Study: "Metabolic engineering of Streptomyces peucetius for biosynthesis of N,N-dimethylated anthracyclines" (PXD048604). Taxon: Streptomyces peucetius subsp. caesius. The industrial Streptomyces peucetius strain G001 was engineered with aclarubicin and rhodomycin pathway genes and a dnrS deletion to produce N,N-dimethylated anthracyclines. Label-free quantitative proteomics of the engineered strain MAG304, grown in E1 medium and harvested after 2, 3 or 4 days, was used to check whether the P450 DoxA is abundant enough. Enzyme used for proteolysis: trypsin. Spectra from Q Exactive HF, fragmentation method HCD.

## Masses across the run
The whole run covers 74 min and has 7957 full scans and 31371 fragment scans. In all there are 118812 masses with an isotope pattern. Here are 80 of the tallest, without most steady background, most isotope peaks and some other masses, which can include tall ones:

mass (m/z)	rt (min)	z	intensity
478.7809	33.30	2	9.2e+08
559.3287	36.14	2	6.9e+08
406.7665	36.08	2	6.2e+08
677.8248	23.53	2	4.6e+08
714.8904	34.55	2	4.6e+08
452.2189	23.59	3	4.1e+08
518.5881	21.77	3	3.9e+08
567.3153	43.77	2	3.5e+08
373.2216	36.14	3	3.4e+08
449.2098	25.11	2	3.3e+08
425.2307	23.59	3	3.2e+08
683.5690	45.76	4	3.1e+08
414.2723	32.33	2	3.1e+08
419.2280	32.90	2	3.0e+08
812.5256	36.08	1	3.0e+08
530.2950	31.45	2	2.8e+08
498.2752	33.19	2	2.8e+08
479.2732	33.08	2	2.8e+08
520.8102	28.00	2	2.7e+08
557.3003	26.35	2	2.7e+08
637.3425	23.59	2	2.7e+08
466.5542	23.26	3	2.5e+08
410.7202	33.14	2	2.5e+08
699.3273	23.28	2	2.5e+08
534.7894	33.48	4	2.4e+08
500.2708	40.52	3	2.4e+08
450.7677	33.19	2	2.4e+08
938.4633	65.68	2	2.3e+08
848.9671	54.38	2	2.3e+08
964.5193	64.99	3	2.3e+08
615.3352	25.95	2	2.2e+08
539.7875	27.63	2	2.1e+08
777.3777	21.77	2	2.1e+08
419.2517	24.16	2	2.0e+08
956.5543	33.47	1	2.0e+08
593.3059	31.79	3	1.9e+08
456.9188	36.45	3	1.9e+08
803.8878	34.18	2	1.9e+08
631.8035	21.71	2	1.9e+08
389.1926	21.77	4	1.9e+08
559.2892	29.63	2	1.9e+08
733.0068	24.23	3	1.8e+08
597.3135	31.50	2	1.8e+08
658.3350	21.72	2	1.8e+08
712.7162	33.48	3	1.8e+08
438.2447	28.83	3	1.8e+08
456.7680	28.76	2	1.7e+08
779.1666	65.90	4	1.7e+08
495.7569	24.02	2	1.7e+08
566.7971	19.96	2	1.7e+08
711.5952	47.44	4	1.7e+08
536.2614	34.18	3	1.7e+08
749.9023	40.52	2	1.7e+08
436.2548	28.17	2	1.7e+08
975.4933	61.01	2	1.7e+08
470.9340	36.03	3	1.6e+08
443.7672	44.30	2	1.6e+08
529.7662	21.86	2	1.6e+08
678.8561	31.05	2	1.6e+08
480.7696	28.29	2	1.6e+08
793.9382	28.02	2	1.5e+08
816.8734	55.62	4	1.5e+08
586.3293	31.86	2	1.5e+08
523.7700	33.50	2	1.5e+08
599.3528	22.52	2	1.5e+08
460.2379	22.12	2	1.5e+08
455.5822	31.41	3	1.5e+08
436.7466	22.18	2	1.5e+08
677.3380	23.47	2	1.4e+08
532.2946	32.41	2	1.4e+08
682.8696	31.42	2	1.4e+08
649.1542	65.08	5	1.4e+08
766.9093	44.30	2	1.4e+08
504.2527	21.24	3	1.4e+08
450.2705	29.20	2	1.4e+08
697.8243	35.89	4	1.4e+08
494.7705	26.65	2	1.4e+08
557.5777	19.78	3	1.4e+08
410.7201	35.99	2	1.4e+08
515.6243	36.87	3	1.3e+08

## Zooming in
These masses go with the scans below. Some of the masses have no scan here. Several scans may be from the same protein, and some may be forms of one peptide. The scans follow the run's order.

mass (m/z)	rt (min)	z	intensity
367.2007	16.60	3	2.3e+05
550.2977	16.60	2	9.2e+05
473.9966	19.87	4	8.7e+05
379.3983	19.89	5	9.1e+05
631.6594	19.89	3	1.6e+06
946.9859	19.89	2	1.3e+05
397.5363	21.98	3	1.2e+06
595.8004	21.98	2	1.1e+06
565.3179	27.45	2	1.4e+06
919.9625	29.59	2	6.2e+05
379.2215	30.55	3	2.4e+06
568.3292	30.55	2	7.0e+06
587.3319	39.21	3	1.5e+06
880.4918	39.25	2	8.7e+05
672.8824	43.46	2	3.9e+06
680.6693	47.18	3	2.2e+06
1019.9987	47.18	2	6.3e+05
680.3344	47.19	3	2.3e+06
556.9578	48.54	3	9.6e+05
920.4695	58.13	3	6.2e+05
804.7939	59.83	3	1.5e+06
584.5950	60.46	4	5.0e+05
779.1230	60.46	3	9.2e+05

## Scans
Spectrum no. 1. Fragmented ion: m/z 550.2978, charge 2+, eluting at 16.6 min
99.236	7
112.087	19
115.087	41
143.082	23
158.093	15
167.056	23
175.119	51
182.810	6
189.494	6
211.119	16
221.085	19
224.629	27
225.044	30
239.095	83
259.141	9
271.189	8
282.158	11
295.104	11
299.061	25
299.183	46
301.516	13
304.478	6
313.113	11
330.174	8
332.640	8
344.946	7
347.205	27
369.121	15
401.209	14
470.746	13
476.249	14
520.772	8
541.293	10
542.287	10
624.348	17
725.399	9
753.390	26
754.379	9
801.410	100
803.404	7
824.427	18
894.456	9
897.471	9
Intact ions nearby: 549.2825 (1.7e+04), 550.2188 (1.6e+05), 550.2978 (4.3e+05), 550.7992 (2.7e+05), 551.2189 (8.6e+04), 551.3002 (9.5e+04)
Candidate peptides:
1. AARPVEEATR, 99%
Protein: GTPase Obg (obgE, A0ABY6I544)
Annotation:
y(1) 175.12
y(3) 347.21
y(4) 476.25
y(7) 801.41
y(7)++ 401.21
b(2) 143.08
b(3) 299.18
b(6) 624.35
b(7) 753.39
b(8) 824.43
y(1)-NH3 158.09
y(2)-NH3 259.14
y(3)-NH3 330.17
y(8)-NH3++ 470.75
b(3)-NH3 282.16
a(2) 115.09
a(3) 271.19
a(7) 725.40
p-H2O++ 541.29
R-NH3 immonium 112.09

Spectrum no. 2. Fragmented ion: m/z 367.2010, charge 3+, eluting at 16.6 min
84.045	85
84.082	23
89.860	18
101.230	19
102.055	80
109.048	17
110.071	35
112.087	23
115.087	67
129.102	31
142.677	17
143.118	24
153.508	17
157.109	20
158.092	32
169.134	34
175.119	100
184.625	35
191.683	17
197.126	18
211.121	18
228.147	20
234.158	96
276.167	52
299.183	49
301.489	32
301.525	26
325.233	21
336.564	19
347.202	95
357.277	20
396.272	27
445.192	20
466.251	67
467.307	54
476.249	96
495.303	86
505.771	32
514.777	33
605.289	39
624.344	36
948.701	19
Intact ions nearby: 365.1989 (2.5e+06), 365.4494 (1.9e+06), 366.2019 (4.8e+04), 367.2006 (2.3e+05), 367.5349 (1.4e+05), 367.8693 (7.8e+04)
Same neutral mass as scan 1, at another charge and at about the same time. Shared peaks include scan 1's b(3), b(6), y(1), y(3) and y(4).
Candidate peptides:
1. AARPVEEATR, 99%
Protein: GTPase Obg (obgE, A0ABY6I544)
Annotation:
y(1) 175.12
y(2) 276.17
y(3) 347.20
y(4) 476.25
y(5) 605.29
y(9)++ 514.78
b(3) 299.18
b(5) 495.30
b(6) 624.34
y(1)-H2O 157.11
y(1)-NH3 158.09
y(9)-H2O++ 505.77
a(2) 115.09
a(5) 467.31
internal AR 228.15
E-H2O immonium 84.05
E immonium 102.06
R-NH3 immonium 112.09

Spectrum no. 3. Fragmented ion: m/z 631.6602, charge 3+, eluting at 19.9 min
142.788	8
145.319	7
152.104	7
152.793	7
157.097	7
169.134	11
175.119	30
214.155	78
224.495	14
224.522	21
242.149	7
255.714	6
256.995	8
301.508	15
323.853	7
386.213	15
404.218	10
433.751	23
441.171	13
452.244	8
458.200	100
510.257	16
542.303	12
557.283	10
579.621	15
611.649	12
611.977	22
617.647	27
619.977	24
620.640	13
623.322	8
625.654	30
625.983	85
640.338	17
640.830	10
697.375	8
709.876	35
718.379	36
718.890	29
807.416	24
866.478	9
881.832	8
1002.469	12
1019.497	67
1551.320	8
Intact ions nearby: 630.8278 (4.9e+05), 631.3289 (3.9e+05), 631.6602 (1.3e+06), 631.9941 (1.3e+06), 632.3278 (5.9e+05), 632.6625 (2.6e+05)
Candidate peptides:
1. RGEDHRFEAPRPAAQR, 90%
Protein: GTPase Obg (obgE, A0ABY6I544)
Annotation:
y(1) 175.12
y(5) 542.30
y(8)++ 433.75
y(12)++ 718.38
y(15)+++ 579.62
b(4) 458.20
y(12)-NH3++ 709.88
b(4)-NH3 441.17
p-H2O+++ 625.65
p-NH3+++ 625.98

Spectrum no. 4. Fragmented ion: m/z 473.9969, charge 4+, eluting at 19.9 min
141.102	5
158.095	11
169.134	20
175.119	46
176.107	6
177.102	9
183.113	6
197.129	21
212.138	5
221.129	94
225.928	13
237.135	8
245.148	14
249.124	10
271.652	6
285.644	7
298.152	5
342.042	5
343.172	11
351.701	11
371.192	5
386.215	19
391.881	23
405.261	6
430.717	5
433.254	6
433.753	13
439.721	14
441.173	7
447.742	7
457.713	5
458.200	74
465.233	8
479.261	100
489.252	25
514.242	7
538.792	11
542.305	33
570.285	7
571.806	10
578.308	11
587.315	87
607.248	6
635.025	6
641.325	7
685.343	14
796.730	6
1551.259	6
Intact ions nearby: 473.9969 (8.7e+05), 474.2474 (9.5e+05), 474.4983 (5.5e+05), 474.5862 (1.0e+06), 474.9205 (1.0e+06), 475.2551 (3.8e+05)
The same neutral mass as scan 3, at another charge and at about the same time. Shared peaks include scan 3's b(4), y(1), y(5) and y(8)++.
Candidate peptides:
1. RGEDHRFEAPRPAAQR, 90%
Protein: GTPase Obg (obgE, A0ABY6I544)
Annotation:
y(1) 175.12
y(5) 542.31
y(5)++ 271.65
y(8)++ 433.75
y(10)++ 571.81
y(12)+++ 479.26
b(3) 343.17
b(4) 458.20
b(8)++ 514.24
y(1)-NH3 158.10
b(4)-NH3 441.17

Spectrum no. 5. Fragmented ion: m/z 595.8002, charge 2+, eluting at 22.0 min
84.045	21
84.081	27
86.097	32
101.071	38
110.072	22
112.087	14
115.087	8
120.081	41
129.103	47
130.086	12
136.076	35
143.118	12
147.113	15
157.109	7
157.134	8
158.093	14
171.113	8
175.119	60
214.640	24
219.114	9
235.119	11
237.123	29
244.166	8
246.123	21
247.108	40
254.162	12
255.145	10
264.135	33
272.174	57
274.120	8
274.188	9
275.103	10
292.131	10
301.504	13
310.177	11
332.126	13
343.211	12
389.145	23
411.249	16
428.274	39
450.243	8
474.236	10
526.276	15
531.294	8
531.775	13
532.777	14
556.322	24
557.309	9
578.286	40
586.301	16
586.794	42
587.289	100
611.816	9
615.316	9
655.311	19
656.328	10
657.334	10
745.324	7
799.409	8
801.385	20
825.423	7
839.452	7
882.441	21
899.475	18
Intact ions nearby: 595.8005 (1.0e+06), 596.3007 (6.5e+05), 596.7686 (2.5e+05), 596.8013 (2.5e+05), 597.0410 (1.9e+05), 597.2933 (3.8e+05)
Candidate peptides:
1. QYGGLEDRPR, 99%
Protein: GTPase Obg (obgE, A0ABY6I544)
Annotation:
y(1) 175.12
y(2) 272.17
y(3) 428.27
y(8) 899.48
y(8)++ 450.24
y(9)++ 531.78
b(2) 292.13
y(1)-H2O 157.11
y(1)-NH3 158.09
y(2)-H2O 254.16
y(2)-NH3 255.15
y(3)-NH3 411.25
y(4)-NH3 526.28
y(5)-NH3 655.31
y(7)-NH3 825.42
y(8)-NH3 882.44
b(2)-H2O 274.12
b(2)-NH3 275.10
b(3)-NH3 332.13
b(4)-NH3 389.15
b(7)-H2O 745.32
a(1) 101.07
a(2) 264.14
p-H2O++ 586.79
p-NH3++ 587.29
internal GL-CO 143.12
internal GL 171.11
E-H2O immonium 84.05
L/I immonium 86.10
R-NH3 immonium 112.09
Y immonium 136.08
Likely also present: FNEGSAGADAPR (2+, m/z 596.28): y(3) 343.21, y(6) 586.30, y(7) 657.33, y(9) 801.39

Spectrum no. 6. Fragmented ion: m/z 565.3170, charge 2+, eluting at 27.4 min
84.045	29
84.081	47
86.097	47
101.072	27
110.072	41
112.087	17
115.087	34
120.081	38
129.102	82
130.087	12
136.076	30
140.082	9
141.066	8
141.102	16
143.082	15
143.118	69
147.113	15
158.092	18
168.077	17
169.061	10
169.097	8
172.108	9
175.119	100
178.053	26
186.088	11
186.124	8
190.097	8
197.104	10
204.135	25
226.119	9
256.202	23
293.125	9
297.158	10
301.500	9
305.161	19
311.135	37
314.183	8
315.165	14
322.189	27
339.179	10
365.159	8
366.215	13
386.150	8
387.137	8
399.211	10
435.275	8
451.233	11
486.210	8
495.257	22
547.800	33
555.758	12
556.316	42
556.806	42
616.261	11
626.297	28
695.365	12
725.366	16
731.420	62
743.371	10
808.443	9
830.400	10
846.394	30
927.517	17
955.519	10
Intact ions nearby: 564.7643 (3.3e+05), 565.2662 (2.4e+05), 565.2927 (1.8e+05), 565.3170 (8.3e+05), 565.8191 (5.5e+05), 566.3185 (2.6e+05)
Candidate peptides:
1. QGGRPAQLFR, 98%
Protein: NUDIX hydrolase (OGH68_27780, A0ABY6IGS0)
Annotation:
y(1) 175.12
y(2) 322.19
y(3) 435.28
y(6) 731.42
y(6)++ 366.22
b(2) 186.09
b(4) 399.21
b(7) 695.37
b(8) 808.44
b(9) 955.52
y(2)-NH3 305.16
y(8)-NH3 927.52
b(2)-H2O 168.08
b(2)-NH3 169.06
b(7)-H2O++ 339.18
a(1) 101.07
a(2) 158.09
p-H2O++ 556.32
p-NH3++ 556.81
internal PAQ 297.16
Q-NH3 immonium 84.05
L/I immonium 86.10
R-NH3 immonium 112.09
F immonium 120.08

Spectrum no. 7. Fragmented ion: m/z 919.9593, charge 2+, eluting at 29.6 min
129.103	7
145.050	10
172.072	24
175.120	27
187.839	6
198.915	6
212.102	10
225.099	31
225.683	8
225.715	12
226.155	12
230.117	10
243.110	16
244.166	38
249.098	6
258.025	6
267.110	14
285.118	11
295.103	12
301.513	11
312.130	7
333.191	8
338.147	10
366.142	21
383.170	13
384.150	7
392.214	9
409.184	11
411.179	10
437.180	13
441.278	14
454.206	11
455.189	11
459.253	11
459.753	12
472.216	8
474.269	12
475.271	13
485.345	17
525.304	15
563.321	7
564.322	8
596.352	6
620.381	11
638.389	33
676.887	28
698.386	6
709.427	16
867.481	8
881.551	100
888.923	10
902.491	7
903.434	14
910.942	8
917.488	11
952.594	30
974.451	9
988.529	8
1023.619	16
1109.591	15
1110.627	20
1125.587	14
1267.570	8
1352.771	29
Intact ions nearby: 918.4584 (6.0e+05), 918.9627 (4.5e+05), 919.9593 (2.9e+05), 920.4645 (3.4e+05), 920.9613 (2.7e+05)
Candidate peptides: unknown

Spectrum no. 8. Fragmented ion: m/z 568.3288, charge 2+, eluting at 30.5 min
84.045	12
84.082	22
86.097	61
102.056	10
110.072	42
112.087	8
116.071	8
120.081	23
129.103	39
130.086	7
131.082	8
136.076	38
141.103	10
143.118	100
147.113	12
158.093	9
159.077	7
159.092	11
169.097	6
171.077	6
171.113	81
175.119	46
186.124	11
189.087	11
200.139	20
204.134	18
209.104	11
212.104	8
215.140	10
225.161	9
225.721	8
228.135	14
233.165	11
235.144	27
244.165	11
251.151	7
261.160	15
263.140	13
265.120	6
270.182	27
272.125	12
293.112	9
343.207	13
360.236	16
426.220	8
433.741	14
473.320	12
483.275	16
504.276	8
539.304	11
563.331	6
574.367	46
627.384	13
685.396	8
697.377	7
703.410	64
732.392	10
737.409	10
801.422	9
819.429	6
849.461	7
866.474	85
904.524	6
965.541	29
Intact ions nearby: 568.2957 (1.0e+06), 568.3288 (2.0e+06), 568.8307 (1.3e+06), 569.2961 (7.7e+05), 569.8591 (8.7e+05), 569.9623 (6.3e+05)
Candidate peptides:
1. GIVYETIGKR, 99%
Protein: ATP synthase subunit a (atpB, A0ABY6IEW8)
Annotation:
y(1) 175.12
y(3) 360.24
y(4) 473.32
y(5) 574.37
y(6) 703.41
y(7) 866.47
y(7)++ 433.74
y(8) 965.54
y(8)++ 483.28
b(2) 171.11
b(3) 270.18
y(1)-NH3 158.09
y(3)-NH3 343.21
y(6)-H2O 685.40
a(2) 143.12
internal GK 186.12
internal TI 215.14
internal VY-CO 235.14
internal VY 263.14
internal YE-CO 265.12
internal YE 293.11
E-H2O immonium 84.05
K-NH3 immonium 84.08
L/I immonium 86.10
E immonium 102.06
R-NH3 immonium 112.09
Y immonium 136.08

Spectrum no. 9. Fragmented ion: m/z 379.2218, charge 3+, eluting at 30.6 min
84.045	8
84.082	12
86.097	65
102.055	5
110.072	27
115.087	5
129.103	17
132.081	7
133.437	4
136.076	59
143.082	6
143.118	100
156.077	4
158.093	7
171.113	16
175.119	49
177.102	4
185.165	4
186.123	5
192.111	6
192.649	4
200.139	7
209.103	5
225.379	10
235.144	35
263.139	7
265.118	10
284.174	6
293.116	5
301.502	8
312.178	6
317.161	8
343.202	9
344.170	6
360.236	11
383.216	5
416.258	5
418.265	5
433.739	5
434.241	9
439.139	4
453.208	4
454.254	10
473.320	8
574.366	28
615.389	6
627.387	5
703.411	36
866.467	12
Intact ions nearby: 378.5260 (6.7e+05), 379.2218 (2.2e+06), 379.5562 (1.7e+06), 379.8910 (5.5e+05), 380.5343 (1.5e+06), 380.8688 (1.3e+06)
The same neutral mass as scan 8, in a different charge state and at about the same time. Shared peaks include that scan's b(2), y(1), y(3), y(4), y(5), y(6), y(7) and y(7)++.
Candidate peptides:
1. GIVYETIGKR, 99%
Protein: ATP synthase subunit a (atpB, A0ABY6IEW8)
Annotation:
y(1) 175.12
y(3) 360.24
y(4) 473.32
y(5) 574.37
y(6) 703.41
y(7) 866.47
y(7)++ 433.74
b(2) 171.11
y(1)-NH3 158.09
a(2) 143.12
internal GK 186.12
internal VY-CO 235.14
internal VY 263.14
internal YE-CO 265.12
internal YE 293.12
E-H2O immonium 84.05
K-NH3 immonium 84.08
L/I immonium 86.10
E immonium 102.06
Y immonium 136.08

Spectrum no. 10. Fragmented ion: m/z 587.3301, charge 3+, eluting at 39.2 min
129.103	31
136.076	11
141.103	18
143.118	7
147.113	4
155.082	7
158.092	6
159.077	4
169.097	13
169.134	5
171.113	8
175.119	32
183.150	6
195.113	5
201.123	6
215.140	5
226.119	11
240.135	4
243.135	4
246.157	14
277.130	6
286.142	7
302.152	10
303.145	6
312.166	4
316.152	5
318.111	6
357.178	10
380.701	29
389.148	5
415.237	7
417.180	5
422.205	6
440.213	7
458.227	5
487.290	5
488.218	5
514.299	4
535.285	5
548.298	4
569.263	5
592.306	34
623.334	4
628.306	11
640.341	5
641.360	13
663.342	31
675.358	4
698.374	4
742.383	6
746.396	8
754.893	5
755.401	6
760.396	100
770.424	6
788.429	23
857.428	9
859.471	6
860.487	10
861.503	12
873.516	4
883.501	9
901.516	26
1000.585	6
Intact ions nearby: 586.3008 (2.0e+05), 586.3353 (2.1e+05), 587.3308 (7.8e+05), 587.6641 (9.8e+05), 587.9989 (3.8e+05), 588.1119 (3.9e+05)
Candidate peptides:
1. KVTGTPGFLVPAGGTTTR, 99%
Protein: NUDIX hydrolase (OGH68_27780, A0ABY6IGS0)
Annotation:
y(1) 175.12
y(5) 535.29
y(6) 592.31
y(7) 663.34
y(8) 760.40
y(8)++ 380.70
y(9) 859.47
b(5) 487.29
b(7) 641.36
b(8) 788.43
b(9) 901.52
b(10) 1000.59
y(1)-NH3 158.09
y(8)-H2O 742.38
b(8)-H2O 770.42
b(9)-H2O 883.50
a(9) 873.52
internal PA-CO 141.10
internal PG 155.08
internal TG 159.08
internal PA 169.10
internal VT 201.12
internal PAG 226.12
internal PGF 302.15
internal TGTP 357.18
internal PGFL 415.24

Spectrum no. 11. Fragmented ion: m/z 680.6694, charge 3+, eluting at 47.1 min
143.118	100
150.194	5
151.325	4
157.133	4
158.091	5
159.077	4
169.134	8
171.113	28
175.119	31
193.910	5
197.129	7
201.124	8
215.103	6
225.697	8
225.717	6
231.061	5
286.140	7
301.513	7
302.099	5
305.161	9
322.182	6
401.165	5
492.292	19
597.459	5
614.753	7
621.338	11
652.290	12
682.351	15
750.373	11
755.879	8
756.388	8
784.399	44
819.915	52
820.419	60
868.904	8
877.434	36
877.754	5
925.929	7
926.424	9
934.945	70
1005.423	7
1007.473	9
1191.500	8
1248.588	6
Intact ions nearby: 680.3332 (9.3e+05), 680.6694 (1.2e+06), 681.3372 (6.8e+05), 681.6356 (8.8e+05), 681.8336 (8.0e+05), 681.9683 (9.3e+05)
Candidate peptides:
1. AVDDAGFTVRQEEEGLFR selected as M+1, 99%
Protein: GTPase Obg (obgE, A0ABY6I544)
Annotation:
y(1) 175.12
y(2) 322.18
y(4) 492.29
y(5) 621.34
y(6) 750.37
y(8) 1007.47
y(11)++ 682.35
y(12)++ 755.88
y(13)++ 784.40
y(14)++ 819.92
y(15)++ 877.43
y(16)++ 934.95
b(2) 171.11
b(3) 286.14
b(4) 401.17
y(1)-NH3 158.09
y(2)-NH3 305.16
y(15)-NH3++ 868.90
y(16)-H2O++ 925.93
y(16)-NH3++ 926.42
a(2) 143.12
internal TV 201.12
internal VD 215.10
internal DD 231.06
internal DDA 302.10
y(14)++ isotope 820.42

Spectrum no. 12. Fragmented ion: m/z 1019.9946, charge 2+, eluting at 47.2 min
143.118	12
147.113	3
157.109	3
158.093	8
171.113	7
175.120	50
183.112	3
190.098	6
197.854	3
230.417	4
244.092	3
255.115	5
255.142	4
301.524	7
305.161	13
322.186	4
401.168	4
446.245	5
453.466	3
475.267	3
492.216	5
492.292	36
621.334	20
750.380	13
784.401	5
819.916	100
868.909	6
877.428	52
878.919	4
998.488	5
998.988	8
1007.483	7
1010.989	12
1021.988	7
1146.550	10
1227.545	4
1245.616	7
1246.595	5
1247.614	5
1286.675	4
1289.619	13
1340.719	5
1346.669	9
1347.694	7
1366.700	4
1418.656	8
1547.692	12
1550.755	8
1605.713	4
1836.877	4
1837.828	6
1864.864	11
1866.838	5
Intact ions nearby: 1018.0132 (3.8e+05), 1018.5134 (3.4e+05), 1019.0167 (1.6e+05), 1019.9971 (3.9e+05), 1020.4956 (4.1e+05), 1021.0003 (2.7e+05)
Candidate peptides:
1. AVDDAGFTVRQEEEGLFR, 99%
Protein: GTPase Obg (obgE, A0ABY6I544)
Annotation:
y(1) 175.12
y(2) 322.19
y(4) 492.29
y(5) 621.33
y(6) 750.38
y(8) 1007.48
y(13)++ 784.40
y(14)++ 819.92
y(15)++ 877.43
b(2) 171.11
b(4) 401.17
b(12) 1289.62
b(13) 1418.66
b(14) 1547.69
b(17) 1864.86
y(1)-H2O 157.11
y(1)-NH3 158.09
y(2)-NH3 305.16
y(4)-NH3 475.27
y(9)-NH3 1146.55
y(10)-NH3 1245.62
y(11)-NH3 1346.67
y(13)-NH3 1550.76
y(15)-NH3++ 868.91
a(2) 143.12
a(17) 1836.88
p-H2O++ 1010.99
internal DAG 244.09

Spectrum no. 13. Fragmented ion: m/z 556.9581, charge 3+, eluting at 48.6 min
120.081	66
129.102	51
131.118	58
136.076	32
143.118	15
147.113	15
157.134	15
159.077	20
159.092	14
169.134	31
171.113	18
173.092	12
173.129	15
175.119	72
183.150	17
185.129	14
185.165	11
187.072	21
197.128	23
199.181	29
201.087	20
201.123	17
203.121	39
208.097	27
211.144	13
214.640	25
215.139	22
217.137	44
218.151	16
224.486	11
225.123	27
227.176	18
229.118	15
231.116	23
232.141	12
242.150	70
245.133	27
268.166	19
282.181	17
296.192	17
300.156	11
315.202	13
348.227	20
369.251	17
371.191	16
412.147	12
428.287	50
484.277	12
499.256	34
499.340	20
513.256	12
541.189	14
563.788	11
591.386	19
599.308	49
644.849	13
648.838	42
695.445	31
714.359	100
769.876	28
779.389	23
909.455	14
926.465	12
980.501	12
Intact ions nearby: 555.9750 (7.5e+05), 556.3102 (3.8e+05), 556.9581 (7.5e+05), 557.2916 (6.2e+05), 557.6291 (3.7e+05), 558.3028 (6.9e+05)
Candidate peptides:
1. LQMVAEAGYDFIRR, 99%
Protein: ATP synthase subunit a (atpB, A0ABY6IEW8)
Annotation:
y(1) 175.12
y(4)++ 296.19
y(9)++ 563.79
y(10)++ 599.31
y(11)++ 648.84
y(12)++ 714.36
b(2) 242.15
y(7)-NH3 909.46
y(8)-NH3 980.50
y(13)-NH3++ 769.88
b(2)-NH3 225.12
internal VAE 300.16
internal VAEA 371.19
F immonium 120.08
Y immonium 136.08

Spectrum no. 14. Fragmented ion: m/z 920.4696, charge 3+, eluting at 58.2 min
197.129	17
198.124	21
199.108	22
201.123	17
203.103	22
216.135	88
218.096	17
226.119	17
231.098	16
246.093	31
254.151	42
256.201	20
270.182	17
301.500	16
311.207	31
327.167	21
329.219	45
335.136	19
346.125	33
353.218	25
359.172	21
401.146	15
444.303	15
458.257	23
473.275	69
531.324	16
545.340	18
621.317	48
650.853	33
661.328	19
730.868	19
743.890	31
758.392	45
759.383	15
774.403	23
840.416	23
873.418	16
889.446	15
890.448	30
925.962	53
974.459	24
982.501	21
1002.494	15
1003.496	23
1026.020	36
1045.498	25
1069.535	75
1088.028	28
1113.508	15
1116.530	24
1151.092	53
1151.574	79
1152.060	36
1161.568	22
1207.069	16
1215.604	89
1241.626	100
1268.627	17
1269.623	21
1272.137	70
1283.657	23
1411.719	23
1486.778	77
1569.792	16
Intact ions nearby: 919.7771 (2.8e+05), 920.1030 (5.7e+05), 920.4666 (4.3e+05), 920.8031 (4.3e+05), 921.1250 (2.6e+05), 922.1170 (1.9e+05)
Candidate peptides:
1. SKIEYSSLATAFC(+57.02)PPEFTVGELRR selected as M+1, 99%
Protein: NUDIX hydrolase (OGH68_27780, A0ABY6IGS0)
Annotation:
y(3) 444.30
y(11)++ 650.85
y(12)++ 730.87
y(15)++ 890.45
y(16)++ 925.96
y(17)++ 982.50
y(18)++ 1026.02
y(19)++ 1069.54
y(20)++ 1151.09
y(21)++ 1215.60
y(22)++ 1272.14
b(2) 216.14
b(3) 329.22
b(4) 458.26
b(5) 621.32
b(11) 1151.57
y(11)-NH3 1283.66
y(21)-NH3++ 1207.07
b(2)-H2O 198.12
b(2)-NH3 199.11
b(3)-H2O 311.21
internal SL 201.12

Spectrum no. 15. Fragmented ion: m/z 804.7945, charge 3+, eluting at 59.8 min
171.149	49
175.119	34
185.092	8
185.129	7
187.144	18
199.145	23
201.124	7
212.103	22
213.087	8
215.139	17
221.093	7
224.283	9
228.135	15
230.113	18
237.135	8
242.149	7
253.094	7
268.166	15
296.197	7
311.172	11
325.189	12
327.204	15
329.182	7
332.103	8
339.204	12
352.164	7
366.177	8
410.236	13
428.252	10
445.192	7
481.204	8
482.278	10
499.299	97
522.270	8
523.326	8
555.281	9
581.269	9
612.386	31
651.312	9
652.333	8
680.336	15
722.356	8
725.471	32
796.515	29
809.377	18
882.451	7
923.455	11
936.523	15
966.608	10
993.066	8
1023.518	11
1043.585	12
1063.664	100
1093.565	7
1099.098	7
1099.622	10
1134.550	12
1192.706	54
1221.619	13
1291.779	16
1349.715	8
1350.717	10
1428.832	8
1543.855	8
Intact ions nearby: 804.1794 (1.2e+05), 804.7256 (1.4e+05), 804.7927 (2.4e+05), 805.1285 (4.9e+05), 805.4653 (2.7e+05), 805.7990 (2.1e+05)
Candidate peptides:
1. VVQTLSAGIDHVEPGLALLPAGVR, 99%
Annotation:
y(1) 175.12
y(5) 499.30
y(6) 612.39
y(7) 725.47
y(8) 796.52
y(10) 966.61
y(11) 1063.66
y(12) 1192.71
y(13) 1291.78
y(14) 1428.83
y(15) 1543.86
y(19)++ 936.52
y(20)++ 993.07
y(21)++ 1043.59
b(2) 199.15
b(3) 327.20
b(4) 428.25
b(13) 1349.72
y(5)-NH3 482.28
y(22)-NH3++ 1099.10
b(4)-H2O 410.24
b(5)-H2O 523.33
a(2) 171.15
internal LA 185.13
internal TL-CO 187.14
internal LS 201.12
internal QT-H2O 212.10
internal TL 215.14
internal VQ 228.14
internal QT 230.11
internal HV 237.14
internal AGI 242.15
internal DH 253.09
internal PGL 268.17
internal VQT-H2O 311.17
internal PAGV 325.19
internal VQT 329.18
internal PGLA 339.20
internal DHV 352.16
internal IDH 366.18
internal DHVE 481.20
b(13) isotope 1350.72

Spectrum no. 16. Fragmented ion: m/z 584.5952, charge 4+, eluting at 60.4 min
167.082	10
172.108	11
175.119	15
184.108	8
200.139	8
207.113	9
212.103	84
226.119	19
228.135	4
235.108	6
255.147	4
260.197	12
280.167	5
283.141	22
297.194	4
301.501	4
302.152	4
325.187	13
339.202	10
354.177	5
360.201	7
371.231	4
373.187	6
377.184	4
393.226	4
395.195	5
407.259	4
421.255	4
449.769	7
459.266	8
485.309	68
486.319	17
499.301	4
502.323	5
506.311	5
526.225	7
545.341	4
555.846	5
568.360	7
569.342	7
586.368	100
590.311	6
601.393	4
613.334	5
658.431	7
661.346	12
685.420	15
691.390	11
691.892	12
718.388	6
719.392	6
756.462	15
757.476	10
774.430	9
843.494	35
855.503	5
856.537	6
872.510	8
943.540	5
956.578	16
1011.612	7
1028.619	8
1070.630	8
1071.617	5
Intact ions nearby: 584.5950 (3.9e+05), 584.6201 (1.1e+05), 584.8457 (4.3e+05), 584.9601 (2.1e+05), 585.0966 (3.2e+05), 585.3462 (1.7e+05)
Candidate peptides:
1. RKAPGFALLGVPGQAGDVVLELK, 90%
Protein: GTPase Obg (obgE, A0ABY6I544)
Annotation:
y(2) 260.20
y(4) 502.32
y(5) 601.39
y(8) 872.51
y(9) 943.54
y(10) 1071.62
y(12)++ 613.33
y(14)++ 691.39
b(8)++ 421.26
b(10) 1011.61
b(10)++ 506.31
b(11)++ 555.85
y(3)-H2O 371.23
y(14)++ isotope 691.89

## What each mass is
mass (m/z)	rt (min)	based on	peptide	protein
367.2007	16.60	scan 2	AARPVEEATR	obgE
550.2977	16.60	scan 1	AARPVEEATR	obgE
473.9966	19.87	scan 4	RGEDHRFEAPRPAAQR	obgE
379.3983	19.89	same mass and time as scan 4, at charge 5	RGEDHRFEAPRPAAQR	obgE
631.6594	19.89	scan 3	RGEDHRFEAPRPAAQR	obgE
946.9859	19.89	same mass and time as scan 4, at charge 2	RGEDHRFEAPRPAAQR	obgE
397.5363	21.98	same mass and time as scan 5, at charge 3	QYGGLEDRPR	obgE
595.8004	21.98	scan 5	QYGGLEDRPR	obgE
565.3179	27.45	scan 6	QGGRPAQLFR	NUDIX hydrolase (A0ABY6IGS0)
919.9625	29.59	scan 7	unknown	-
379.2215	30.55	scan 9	GIVYETIGKR	atpB
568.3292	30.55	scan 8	GIVYETIGKR	atpB
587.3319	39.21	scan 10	KVTGTPGFLVPAGGTTTR	NUDIX hydrolase (A0ABY6IGS0)
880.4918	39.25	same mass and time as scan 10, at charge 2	KVTGTPGFLVPAGGTTTR	NUDIX hydrolase (A0ABY6IGS0)
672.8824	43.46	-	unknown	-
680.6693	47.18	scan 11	AVDDAGFTVRQEEEGLFR selected as M+1	obgE
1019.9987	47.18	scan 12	AVDDAGFTVRQEEEGLFR	obgE
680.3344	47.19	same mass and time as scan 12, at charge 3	AVDDAGFTVRQEEEGLFR	obgE
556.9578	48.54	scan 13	LQMVAEAGYDFIRR	atpB
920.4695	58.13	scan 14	SKIEYSSLATAFC(+57.02)PPEFTVGELRR selected as M+1	NUDIX hydrolase (A0ABY6IGS0)
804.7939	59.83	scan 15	VVQTLSAGIDHVEPGLALLPAGVR	-
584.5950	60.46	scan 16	RKAPGFALLGVPGQAGDVVLELK	obgE
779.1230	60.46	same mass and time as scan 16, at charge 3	RKAPGFALLGVPGQAGDVVLELK	obgE

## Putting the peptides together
- Scans 1, 2, 3, 4, 5, 11, 12 and 16: 5 peptides of GTPase Obg (obgE, A0ABY6I544). These scans cover residues 135-157, 268-277, 334-343, 350-367 and 442-457 of its 478 residues.
- Scans 6, 10 and 14: 3 peptides of NUDIX hydrolase (OGH68_27780, A0ABY6IGS0). These scans cover residues 170-193 and 211-238 of its 254 residues.
- Scans 8, 9 and 13: 2 peptides of ATP synthase subunit a (atpB, A0ABY6IEW8). These scans cover residues 78-101 of its 273 residues.